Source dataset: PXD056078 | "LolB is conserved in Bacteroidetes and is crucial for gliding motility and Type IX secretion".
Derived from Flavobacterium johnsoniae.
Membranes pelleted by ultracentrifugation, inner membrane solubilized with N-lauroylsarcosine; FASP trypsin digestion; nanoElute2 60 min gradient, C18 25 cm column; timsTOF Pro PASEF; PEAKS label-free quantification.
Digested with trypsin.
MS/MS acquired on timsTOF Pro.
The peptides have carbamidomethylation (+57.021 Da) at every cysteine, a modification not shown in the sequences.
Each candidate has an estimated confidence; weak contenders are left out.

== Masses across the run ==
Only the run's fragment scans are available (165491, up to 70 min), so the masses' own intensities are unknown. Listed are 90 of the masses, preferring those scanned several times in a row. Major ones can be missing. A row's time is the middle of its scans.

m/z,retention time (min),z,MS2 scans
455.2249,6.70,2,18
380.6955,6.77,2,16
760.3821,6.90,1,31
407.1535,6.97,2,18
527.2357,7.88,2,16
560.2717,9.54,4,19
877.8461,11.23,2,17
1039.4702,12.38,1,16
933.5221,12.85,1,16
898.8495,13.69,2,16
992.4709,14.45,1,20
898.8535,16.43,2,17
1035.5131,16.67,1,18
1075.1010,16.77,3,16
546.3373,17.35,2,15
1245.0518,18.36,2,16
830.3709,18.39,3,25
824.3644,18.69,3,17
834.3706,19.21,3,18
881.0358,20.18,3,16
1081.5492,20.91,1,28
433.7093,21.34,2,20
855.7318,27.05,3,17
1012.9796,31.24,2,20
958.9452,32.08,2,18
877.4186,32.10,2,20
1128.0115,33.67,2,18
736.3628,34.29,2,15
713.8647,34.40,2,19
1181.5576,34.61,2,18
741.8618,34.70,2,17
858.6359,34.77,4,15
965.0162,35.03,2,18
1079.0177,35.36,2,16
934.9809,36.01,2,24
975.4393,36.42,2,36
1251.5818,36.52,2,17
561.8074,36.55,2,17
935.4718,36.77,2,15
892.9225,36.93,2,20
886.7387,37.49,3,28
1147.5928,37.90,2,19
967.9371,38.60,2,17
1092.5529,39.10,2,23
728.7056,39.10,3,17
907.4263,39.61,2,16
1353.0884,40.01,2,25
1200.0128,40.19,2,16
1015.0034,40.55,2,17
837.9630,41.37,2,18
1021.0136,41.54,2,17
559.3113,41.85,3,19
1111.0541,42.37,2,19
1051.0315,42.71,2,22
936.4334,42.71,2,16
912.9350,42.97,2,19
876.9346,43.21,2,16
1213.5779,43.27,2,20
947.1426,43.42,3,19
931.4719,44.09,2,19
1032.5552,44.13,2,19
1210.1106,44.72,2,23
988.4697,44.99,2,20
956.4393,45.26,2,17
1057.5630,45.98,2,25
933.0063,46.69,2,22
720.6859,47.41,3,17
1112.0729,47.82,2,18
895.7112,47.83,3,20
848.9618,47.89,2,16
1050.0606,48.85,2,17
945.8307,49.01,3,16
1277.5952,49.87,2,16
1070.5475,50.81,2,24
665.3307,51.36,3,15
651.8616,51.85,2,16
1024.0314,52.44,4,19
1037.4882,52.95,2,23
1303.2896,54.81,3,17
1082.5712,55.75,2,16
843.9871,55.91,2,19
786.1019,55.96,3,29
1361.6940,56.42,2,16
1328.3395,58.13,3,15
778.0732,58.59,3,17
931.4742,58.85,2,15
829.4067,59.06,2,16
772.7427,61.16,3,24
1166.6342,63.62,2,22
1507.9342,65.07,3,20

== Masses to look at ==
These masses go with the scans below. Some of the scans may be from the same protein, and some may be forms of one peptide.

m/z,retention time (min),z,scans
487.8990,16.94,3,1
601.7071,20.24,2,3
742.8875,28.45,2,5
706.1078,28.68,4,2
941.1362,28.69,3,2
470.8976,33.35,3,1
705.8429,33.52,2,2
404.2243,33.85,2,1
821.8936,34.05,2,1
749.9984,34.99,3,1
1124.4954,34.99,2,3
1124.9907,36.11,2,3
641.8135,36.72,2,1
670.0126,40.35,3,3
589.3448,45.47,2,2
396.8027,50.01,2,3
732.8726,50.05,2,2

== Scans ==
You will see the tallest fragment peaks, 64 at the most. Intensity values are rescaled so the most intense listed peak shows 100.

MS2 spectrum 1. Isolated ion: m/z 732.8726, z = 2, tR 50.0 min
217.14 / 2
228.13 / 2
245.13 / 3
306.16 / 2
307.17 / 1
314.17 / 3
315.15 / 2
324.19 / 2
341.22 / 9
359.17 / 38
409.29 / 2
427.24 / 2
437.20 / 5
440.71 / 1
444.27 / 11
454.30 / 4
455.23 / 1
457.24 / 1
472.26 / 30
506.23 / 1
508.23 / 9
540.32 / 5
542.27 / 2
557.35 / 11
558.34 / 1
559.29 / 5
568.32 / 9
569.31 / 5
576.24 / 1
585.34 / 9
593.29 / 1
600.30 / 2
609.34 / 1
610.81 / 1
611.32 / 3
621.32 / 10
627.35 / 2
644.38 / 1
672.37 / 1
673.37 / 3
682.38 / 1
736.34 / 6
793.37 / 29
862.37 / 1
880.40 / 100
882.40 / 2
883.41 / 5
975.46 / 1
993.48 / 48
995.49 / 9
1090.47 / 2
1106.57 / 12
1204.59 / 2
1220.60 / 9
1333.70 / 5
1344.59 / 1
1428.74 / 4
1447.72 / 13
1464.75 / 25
Peaks accounted for: y2 +MR at 306.16, y3 +M at 437.20, y4 +A at 508.23, y5 +I at 621.32, y6 +D at 736.34, y7 +G at 793.37, y8 +S at 880.40, y8 2+ at 440.71, y9 +I at 993.48, y10 +L at 1106.57, y11 +N at 1220.60, y11 2+ at 610.81, y12 +L at 1333.70, b2 +ML at 245.13, b3 +N at 359.17, b4 +L at 472.26, b5 +I at 585.34, b6 +S at 672.37, y9-H2O at 975.46, b4-NH3 at 455.23, b5-NH3 at 568.32, a4 at 444.27, a5 at 557.35, a6 at 644.38, int(LN) at 228.13, int(LNL) at 341.22, int(LNLI) at 454.30
Leading candidate: MLNLISGDIAMMR
Estimated confidence: very high
From: DUF306 domain-containing protein (Fjoh_4760, A5FAL0)

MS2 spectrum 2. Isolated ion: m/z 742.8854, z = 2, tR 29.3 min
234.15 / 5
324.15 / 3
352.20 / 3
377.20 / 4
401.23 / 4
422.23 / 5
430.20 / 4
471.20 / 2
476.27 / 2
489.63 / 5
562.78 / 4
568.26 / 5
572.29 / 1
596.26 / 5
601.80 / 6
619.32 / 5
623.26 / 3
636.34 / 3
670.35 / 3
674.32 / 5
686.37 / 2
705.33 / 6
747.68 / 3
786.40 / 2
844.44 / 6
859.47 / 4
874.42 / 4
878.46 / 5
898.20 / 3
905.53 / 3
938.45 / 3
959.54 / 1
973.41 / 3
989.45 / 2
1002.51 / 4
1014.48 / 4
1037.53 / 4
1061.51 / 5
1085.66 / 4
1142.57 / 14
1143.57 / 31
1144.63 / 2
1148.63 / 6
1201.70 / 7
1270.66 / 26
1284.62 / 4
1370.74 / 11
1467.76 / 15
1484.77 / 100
Peaks accounted for: y2 +SK at 234.15, y4 +EI at 476.27, y6 +FY at 786.40, y10 at 1142.57, y11 +K at 1270.66, y10-H2O 2+ at 562.78, b4-H2O at 422.23, parent at 1484.77
Leading candidate: DVKPTTGFYEISK
Estimated confidence: high
From: Enamine deaminase RidA, house cleaning of reactive enamine intermediates, YjgF/YER057c/UK114 family (SAMN05444388_105119, A0A1M7BSP1)

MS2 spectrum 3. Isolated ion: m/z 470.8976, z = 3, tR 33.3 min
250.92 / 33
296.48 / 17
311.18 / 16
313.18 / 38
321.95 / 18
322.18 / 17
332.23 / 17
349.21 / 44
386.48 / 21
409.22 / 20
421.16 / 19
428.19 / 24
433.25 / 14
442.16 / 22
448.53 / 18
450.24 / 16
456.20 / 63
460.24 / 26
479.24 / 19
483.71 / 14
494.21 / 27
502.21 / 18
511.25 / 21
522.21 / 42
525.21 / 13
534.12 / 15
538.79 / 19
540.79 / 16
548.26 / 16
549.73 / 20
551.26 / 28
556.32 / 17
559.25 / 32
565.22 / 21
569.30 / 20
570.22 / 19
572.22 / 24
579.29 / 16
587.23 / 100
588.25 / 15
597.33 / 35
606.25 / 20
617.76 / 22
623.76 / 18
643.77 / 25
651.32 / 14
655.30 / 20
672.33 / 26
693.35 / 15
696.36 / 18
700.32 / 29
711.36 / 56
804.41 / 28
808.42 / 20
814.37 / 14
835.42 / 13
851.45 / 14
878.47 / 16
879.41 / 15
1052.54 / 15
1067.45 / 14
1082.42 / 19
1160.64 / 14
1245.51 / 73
Peaks accounted for: y3 +TTK at 349.21, y5 +FT at 597.33, y6 +N at 711.36, b4 at 456.20, b5 +M at 587.23, b6 +I at 700.32, b7 +N at 814.37, y6-H2O at 693.35, b5-NH3 at 570.22, a6 at 672.33
Leading candidate: GHFNMINFTTTK
Estimated confidence: high
From: ApaG protein (BKM63_09785, A0A1J7BTL1)

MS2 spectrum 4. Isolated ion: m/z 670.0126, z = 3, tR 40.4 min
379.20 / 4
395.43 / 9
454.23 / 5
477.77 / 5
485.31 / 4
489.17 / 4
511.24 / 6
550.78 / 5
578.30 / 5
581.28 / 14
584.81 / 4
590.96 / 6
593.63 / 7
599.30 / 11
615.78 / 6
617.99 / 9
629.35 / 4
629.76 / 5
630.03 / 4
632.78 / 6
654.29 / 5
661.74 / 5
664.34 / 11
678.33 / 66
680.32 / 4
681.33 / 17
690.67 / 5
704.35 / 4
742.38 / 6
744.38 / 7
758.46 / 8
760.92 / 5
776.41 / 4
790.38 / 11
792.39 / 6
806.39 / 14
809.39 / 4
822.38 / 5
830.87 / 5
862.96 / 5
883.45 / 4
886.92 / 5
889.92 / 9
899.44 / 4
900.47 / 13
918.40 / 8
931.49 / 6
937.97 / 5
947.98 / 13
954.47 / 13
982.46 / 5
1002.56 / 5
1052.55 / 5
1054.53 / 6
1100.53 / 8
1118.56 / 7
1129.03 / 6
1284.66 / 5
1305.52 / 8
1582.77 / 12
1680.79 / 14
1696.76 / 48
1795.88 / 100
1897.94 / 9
Peaks accounted for: y3 +MTK at 379.20, y5 +MA at 581.28, y6 +P at 678.33, y7 +Q at 806.39, y8 2+ +T at 454.23, y9 +F at 1054.53, y16 at 1795.88, y16 3+ at 599.30, y17 2+ +V at 947.98, b9 2+ at 477.77, y16-NH3 2+ at 889.92, parent-NH3 3+ at 664.34
Leading candidate: LVVDGNKIDFTQPMAMTK
Estimated confidence: high
From: DUF306 domain-containing protein (Fjoh_4760, A5FAL0)

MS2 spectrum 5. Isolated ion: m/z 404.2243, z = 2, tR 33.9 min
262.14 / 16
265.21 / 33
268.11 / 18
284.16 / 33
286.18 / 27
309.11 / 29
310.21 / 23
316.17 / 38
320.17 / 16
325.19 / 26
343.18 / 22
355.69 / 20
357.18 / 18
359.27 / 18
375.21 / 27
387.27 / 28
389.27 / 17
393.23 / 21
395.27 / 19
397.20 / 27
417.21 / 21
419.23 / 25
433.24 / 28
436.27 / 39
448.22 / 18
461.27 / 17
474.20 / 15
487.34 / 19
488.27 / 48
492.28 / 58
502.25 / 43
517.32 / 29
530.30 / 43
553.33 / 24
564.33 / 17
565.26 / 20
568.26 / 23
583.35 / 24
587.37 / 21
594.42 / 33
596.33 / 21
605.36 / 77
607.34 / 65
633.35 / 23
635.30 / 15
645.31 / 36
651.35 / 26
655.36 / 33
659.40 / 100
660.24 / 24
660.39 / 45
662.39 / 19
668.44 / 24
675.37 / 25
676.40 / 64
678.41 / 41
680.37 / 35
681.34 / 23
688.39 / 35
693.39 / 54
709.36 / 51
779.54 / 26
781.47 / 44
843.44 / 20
Peaks accounted for: y4 at 492.28, y5 +L at 605.36, y6 +A at 676.40, b3 +MAL at 316.17, b4 +T at 417.21, b5 +L at 530.30
Leading candidate: MALTLMK
Estimated confidence: moderate
From: Unsaturated rhamnogalacturonyl hydrolase (SAMN05444388_1075, A0A1M5QFC4), if the peptide is right

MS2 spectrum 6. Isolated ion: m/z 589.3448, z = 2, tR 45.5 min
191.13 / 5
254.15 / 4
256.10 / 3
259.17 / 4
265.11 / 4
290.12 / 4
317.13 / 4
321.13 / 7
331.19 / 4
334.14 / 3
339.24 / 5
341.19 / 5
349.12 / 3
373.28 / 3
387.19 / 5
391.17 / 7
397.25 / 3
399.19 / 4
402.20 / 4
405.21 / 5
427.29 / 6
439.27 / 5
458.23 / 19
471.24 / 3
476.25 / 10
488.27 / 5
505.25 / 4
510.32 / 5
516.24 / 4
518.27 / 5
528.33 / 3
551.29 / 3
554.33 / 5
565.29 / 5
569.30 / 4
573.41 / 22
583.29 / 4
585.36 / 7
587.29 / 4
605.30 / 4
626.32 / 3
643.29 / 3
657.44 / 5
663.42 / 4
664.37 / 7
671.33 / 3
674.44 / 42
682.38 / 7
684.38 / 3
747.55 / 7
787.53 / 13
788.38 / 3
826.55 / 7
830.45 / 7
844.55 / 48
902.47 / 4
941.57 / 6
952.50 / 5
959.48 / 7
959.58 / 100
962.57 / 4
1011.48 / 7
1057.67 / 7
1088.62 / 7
Peaks accounted for: y3 +LIK at 373.28, y5 +TV at 573.41, y6 +T at 674.44, y7 +L at 787.53, y8 +G at 844.55, y9 +D at 959.58, b3 +AFD at 334.14, b4 +G at 391.17, b6 +LT at 605.30, y8-H2O at 826.55, y9-H2O at 941.57, y10-H2O at 1088.62, b6-H2O at 587.29, int(DGLT) at 387.19, int(TVLI) at 427.29
Leading candidate: AFDGLTTVLIK
Estimated confidence: very high
From: Unsaturated rhamnogalacturonyl hydrolase (SAMN05444388_1075, A0A1M5QFC4)

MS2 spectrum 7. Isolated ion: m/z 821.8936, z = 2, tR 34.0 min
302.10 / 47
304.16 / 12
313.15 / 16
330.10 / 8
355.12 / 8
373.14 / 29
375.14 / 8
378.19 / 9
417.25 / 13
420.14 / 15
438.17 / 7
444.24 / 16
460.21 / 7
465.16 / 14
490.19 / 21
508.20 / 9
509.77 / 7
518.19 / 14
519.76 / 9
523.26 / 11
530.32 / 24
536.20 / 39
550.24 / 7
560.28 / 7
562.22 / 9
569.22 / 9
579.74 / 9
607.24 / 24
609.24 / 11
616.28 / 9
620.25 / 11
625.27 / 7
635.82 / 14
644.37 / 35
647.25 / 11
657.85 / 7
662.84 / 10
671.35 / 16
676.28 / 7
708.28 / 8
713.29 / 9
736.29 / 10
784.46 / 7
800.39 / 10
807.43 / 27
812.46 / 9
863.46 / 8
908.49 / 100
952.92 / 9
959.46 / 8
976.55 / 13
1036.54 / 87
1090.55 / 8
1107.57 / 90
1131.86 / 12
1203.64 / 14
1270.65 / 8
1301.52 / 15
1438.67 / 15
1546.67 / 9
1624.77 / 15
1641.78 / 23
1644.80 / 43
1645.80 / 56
Peaks accounted for: y2 +ER at 304.16, y3 +I at 417.25, y4 +I at 530.32, y5 +N at 644.37, y6 +Y at 807.43, y7 +T at 908.49, y8 +Q at 1036.54, y9 +A at 1107.57, y10 +Y at 1270.65, y10 2+ at 635.82, y11 2+ +A at 671.35, b3 +ADD at 302.10, b4 +A at 373.14, b5 +Y at 536.20, b6 +A at 607.24, y8-H2O 2+ at 509.77, y9-NH3 at 1090.55, y11-NH3 2+ at 662.84, y12-H2O at 1438.67, b4-H2O at 355.12, b5-H2O at 518.19
Leading candidate: ADDAYAQTYNIIER
Estimated confidence: very high
From: Enamine deaminase RidA, house cleaning of reactive enamine intermediates, YjgF/YER057c/UK114 family (SAMN05444388_105119, A0A1M7BSP1)

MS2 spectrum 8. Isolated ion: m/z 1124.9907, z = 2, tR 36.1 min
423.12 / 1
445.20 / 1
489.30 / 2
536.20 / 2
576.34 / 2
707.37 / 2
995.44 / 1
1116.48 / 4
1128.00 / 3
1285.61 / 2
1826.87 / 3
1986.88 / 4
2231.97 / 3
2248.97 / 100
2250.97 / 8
Peaks accounted for: y4 at 489.30, y5 +S at 576.34, y6 +M at 707.37, y11 at 1285.61, y16 at 1826.87, y17 +C at 1986.88, b3 +MMC at 423.12, b4 +L at 536.20, parent-NH3 2+ at 1116.48, parent at 2248.97
Leading candidate: MMCLN[+0.9840]GQQGEQTYMSTLQK
Estimated confidence: moderate
Also possible: MMCLNGQ[+0.9840]QGEQTYMSTLQK [very low]; MMCLNGQQ[+0.9840]GEQTYMSTLQK [very low]
From: DUF306 domain-containing protein (Fjoh_4760, A5FAL0)

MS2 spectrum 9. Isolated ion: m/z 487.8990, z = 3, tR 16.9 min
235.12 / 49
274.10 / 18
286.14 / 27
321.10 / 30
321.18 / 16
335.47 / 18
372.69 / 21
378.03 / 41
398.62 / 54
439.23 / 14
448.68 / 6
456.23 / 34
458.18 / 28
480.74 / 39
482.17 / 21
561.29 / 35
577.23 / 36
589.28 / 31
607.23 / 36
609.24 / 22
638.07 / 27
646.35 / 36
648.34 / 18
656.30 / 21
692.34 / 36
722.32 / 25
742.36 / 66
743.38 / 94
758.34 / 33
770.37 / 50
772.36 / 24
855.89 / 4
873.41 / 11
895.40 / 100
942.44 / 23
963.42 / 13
Peaks accounted for: y5 at 561.29, y6 +M at 692.34, y8 +SY at 942.44, b6 at 770.37, b5-H2O at 589.28
Leading candidate: RHPESYMLDDAK
Estimated confidence: high
From: Unsaturated rhamnogalacturonyl hydrolase (SAMN05444388_1075, A0A1M5QFC4)

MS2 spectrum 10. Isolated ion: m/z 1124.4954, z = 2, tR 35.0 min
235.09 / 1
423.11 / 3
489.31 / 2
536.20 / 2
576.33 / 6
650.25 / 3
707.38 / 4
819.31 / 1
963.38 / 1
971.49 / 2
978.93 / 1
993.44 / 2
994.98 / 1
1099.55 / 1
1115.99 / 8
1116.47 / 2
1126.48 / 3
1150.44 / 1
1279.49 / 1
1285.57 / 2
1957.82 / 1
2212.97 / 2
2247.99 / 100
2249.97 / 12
Peaks accounted for: y4 at 489.31, y5 +S at 576.33, y6 +M at 707.38, y8 +TY at 971.49, y9 +Q at 1099.55, b3 +MMC at 423.11, b4 +L at 536.20, b5 +N at 650.25, b8 +GQQ at 963.38, a2 at 235.09, parent-NH3 2+ at 1115.99, parent at 2247.99
Leading candidate: MMCLNGQQGEQTYMSTLQK
Estimated confidence: very high
From: DUF306 domain-containing protein (Fjoh_4760, A5FAL0)

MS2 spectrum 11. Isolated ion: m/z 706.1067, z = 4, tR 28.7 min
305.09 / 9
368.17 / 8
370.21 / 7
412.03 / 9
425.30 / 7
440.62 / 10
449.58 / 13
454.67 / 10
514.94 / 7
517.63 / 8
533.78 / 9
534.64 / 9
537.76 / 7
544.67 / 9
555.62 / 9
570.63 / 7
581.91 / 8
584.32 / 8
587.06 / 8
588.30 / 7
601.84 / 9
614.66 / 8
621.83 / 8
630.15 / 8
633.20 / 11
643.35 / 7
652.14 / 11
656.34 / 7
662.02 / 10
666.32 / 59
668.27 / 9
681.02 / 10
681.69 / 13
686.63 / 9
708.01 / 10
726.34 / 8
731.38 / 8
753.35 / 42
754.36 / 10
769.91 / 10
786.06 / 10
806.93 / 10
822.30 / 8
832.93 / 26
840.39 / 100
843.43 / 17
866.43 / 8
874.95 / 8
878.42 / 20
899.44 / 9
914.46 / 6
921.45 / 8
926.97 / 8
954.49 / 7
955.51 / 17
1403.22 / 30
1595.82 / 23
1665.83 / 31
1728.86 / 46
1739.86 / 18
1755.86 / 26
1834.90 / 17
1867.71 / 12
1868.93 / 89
Peaks accounted for: y6 at 666.32, y7 +S at 753.35, y8 +S at 840.39, y10 2+ +LL at 533.78, b14 2+ at 769.91, b15 +G at 1595.82, b16 +C at 1755.86, b16 2+ at 878.42, b17 +L at 1868.93, y7-H2O 2+ at 368.17, int(SGC) at 305.09
Leading candidate: KPVLKPGENHTYSSGCLLSSPYGAMK
Estimated confidence: high
From: ApaG protein (BKM63_09785, A0A1J7BTL1)

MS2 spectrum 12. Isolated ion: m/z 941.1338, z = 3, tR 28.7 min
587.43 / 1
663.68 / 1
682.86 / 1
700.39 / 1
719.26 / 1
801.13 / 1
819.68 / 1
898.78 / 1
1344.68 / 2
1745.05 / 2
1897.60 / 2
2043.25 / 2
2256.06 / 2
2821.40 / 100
Peaks accounted for: b12 2+ at 682.86, parent at 2821.40
Leading candidate: KPVLKPGENHTYSSGCLLSSPYGAMK
Estimated confidence: low
From: ApaG protein (BKM63_09785, A0A1J7BTL1), if the peptide is right

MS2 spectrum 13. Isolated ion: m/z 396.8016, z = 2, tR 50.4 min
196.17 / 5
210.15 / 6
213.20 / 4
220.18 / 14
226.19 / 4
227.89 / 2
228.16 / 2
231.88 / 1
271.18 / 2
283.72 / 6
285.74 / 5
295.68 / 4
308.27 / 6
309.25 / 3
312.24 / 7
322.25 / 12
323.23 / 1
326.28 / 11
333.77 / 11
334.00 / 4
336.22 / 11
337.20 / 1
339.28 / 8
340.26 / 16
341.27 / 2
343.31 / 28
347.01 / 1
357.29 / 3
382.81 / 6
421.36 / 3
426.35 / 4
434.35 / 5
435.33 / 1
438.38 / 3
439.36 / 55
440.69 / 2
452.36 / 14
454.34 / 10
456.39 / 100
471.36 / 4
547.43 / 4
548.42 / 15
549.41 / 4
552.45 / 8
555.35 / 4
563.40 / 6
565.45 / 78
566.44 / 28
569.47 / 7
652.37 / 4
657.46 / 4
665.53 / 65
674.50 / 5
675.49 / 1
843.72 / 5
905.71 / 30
Peaks accounted for: none made
Leading candidate: none found

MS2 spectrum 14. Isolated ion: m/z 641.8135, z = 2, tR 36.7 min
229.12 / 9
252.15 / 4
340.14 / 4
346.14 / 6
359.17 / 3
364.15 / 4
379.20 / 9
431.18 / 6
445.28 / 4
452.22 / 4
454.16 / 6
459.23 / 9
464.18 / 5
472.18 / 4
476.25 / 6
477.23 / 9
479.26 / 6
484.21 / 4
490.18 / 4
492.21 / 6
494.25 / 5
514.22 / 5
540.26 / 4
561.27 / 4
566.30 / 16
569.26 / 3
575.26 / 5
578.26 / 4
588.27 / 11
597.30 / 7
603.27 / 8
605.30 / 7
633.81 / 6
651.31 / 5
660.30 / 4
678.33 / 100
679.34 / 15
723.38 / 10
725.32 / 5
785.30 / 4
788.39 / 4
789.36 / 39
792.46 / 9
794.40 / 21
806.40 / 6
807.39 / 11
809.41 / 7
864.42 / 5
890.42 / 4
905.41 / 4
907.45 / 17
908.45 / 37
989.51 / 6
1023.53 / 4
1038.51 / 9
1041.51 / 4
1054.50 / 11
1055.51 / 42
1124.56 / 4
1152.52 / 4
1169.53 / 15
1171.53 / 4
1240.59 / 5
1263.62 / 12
Against scan 4, the neutral mass is about 725.40 Da lighter. The peaks in common include that scan's y3, y6 and y7.
Peaks accounted for: y3 +MTK at 379.20, y6 +PMA at 678.33, y7 +Q at 806.40, y8 +T at 907.45, y9 +F at 1054.50, y10 +D at 1169.53, b2 +ID at 229.12, b4 +FT at 477.23, b5 +Q at 605.30, y7-H2O at 788.39, y7-NH3 at 789.36, y8-NH3 at 890.42, y10-NH3 at 1152.52, b4-H2O at 459.23, b5-NH3 at 588.27, int(DFTQ) at 492.21
Leading candidate: IDFTQPMAMTK
Estimated confidence: very high
From: DUF306 domain-containing protein (Fjoh_4760, A5FAL0)
Likely interfering peptide: ASDTDLISAFNK (2+, m/z 641.32): y4 at 479.26, b5 at 490.18, b6 at 603.27, y7 at 792.46

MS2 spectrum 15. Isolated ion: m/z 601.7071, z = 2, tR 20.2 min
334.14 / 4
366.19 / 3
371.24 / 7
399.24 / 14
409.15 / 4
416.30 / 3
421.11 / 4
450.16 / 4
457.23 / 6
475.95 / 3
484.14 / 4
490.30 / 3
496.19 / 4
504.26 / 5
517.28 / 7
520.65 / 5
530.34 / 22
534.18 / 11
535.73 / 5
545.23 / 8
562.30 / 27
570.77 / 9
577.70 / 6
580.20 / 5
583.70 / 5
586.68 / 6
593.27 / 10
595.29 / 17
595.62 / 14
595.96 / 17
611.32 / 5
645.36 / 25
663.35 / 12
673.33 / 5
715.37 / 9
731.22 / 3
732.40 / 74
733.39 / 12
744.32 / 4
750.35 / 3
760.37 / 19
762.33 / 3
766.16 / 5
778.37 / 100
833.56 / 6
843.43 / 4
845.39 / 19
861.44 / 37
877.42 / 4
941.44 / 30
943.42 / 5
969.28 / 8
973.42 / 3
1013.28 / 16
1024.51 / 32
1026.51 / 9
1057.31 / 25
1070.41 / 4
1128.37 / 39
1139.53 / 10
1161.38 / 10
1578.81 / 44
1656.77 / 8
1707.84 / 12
Peaks accounted for: none made
Leading candidate: no peptide assigned
Some peaks fit a peptide that may have been co-isolated: RELYTDYESDNLRK (3+, m/z 601.29): y3 at 416.30, y4 at 530.34, b4 at 562.30, b5 at 663.35, y6 at 732.40, b6 at 778.37, y7 at 861.44, b7 at 941.44, y8 at 1024.51, y9 at 1139.53

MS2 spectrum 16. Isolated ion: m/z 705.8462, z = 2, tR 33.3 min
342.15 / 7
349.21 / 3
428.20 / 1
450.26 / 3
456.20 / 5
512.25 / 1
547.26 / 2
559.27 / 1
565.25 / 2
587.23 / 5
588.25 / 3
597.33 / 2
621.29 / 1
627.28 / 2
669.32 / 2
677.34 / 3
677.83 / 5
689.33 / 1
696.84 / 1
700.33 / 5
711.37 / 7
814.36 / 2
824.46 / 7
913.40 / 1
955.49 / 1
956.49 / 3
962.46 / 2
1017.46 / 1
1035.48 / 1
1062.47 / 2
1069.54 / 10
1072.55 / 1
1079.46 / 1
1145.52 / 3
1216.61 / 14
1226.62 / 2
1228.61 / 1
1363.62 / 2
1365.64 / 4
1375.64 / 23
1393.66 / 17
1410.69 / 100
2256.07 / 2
The same neutral mass as scan 3, at another charge and at about the same time. The peaks in common include scan 3's b4, b5, b6, b7, y3, y5 and y6.
Peaks accounted for: y3 +TTK at 349.21, y4 +T at 450.26, y5 +F at 597.33, y6 +N at 711.37, y7 +I at 824.46, y8 +M at 955.49, y9 +N at 1069.54, y10 +F at 1216.61, y11 2+ +H at 677.34, b3 +GHF at 342.15, b4 +N at 456.20, b5 +M at 587.23, b6 +I at 700.33, b7 +N at 814.36, b9 +FT at 1062.47, b10-H2O at 1145.52, parent-H2O 2+ at 696.84, parent at 1410.69
Leading candidate: GHFNMINFTTTK
Estimated confidence: very high
From: ApaG protein (BKM63_09785, A0A1J7BTL1)

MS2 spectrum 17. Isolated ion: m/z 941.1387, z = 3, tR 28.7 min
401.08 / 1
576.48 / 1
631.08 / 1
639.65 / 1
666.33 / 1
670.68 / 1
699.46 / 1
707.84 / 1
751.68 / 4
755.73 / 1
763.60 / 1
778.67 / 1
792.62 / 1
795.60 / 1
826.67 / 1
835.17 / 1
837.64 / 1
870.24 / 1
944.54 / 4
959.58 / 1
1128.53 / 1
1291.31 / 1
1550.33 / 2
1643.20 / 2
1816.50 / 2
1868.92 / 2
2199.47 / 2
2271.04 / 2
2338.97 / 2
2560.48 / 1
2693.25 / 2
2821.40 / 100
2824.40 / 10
Peaks accounted for: y6 at 666.33, y21 2+ at 1128.53, y25 at 2693.25, b17 at 1868.92, parent at 2821.40
Leading candidate: KPVLKPGENHTYSSGCLLSSPYGAMK
Estimated confidence: low
From: ApaG protein (BKM63_09785, A0A1J7BTL1), if the peptide is right

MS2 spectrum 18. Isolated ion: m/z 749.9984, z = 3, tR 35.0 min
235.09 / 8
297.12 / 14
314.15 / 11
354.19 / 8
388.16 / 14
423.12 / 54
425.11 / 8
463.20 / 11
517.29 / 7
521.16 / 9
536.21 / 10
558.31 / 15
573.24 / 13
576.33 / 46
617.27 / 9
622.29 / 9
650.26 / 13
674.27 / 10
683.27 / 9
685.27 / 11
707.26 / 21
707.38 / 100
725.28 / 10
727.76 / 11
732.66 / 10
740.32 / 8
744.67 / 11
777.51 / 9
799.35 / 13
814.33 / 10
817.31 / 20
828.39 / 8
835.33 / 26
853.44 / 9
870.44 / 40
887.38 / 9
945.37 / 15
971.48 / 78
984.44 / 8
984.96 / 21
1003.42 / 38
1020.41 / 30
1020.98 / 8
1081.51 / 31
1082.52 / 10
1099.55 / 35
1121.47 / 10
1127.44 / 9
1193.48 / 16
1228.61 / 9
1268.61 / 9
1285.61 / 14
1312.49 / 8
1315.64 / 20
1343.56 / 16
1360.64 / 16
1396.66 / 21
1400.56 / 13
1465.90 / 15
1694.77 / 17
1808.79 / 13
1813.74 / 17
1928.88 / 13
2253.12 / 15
Same neutral mass as scan 10, at another charge and at about the same time. The peaks in common include scan 10's b3, y5, y6, y8 and y9.
Peaks accounted for: y5 at 576.33, y6 +M at 707.38, y6 2+ at 354.19, y7 +Y at 870.44, y8 +T at 971.48, y9 +Q at 1099.55, y10 +E at 1228.61, y11 +G at 1285.61, b3 +MMC at 423.12, b4 +L at 536.21, b6 +NG at 707.26, b7 +Q at 835.33, b9 +QG at 1020.41, y9-NH3 at 1082.52, y11-NH3 at 1268.61, y12-NH3 at 1396.66, y15-H2O at 1694.77, y17-H2O 2+ at 984.44, y17-NH3 2+ at 984.96, b7-H2O at 817.31, b8-H2O at 945.37, a2 at 235.09, int(GQQ) at 314.15
Leading candidate: MMCLNGQQGEQTYMSTLQK
Estimated confidence: very high
From: DUF306 domain-containing protein (Fjoh_4760, A5FAL0)

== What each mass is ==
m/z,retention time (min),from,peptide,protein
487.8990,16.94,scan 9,RHPESYMLDDAK,Unsaturated rhamnogalacturonyl hydrolase (A0A1M5QFC4)
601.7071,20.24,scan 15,not assigned,-
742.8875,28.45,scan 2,DVKPTTGFYEISK,"Enamine deaminase RidA, house cleaning of reactive enamine intermediates, YjgF/YER057c/UK114 family (A0A1M7BSP1)"
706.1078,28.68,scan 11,KPVLKPGENHTYSSGCLLSSPYGAMK,ApaG protein (A0A1J7BTL1)
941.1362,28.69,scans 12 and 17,KPVLKPGENHTYSSGCLLSSPYGAMK (uncertain),"ApaG protein (A0A1J7BTL1), if the peptide is right"
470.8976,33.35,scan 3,GHFNMINFTTTK,ApaG protein (A0A1J7BTL1)
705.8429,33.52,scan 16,GHFNMINFTTTK,ApaG protein (A0A1J7BTL1)
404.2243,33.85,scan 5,MALTLMK (uncertain),"Unsaturated rhamnogalacturonyl hydrolase (A0A1M5QFC4), if the peptide is right"
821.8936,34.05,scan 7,ADDAYAQTYNIIER,"Enamine deaminase RidA, house cleaning of reactive enamine intermediates, YjgF/YER057c/UK114 family (A0A1M7BSP1)"
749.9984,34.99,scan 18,MMCLNGQQGEQTYMSTLQK,DUF306 domain-containing protein (A5FAL0)
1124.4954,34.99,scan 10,MMCLNGQQGEQTYMSTLQK,DUF306 domain-containing protein (A5FAL0)
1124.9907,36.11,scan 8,MMCLN[+0.9840]GQQGEQTYMSTLQK (site uncertain),DUF306 domain-containing protein (A5FAL0)
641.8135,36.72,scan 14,IDFTQPMAMTK,DUF306 domain-containing protein (A5FAL0)
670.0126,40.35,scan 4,LVVDGNKIDFTQPMAMTK,DUF306 domain-containing protein (A5FAL0)
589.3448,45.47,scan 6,AFDGLTTVLIK,Unsaturated rhamnogalacturonyl hydrolase (A0A1M5QFC4)
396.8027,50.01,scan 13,not assigned,-
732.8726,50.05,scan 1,MLNLISGDIAMMR,DUF306 domain-containing protein (A5FAL0)

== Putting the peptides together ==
- Scans 1, 4, 8, 10, 14 and 18: 4 peptides of DUF306 domain-containing protein (Fjoh_4760, A5FAL0). These scans cover residues 81-117 and 129-141 of its 145 residues.
- Scans 2 and 7: 2 peptides of Enamine deaminase RidA, house cleaning of reactive enamine intermediates, YjgF/YER057c/UK114 family (SAMN05444388_105119, A0A1M7BSP1). These scans cover residues 44-57 and 98-110 of its 127 residues.
- Scans 3, 11 and 16: 2 peptides of ApaG protein (BKM63_09785, A0A1J7BTL1). These scans cover residues 73-110 of its 128 residues. Scans 12 and 17 may belong here too.
- Scans 6 and 9: 2 peptides of Unsaturated rhamnogalacturonyl hydrolase (SAMN05444388_1075, A0A1M5QFC4). These scans cover residues 54-65 and 339-349 of its 406 residues. Scan 5 may belong here too.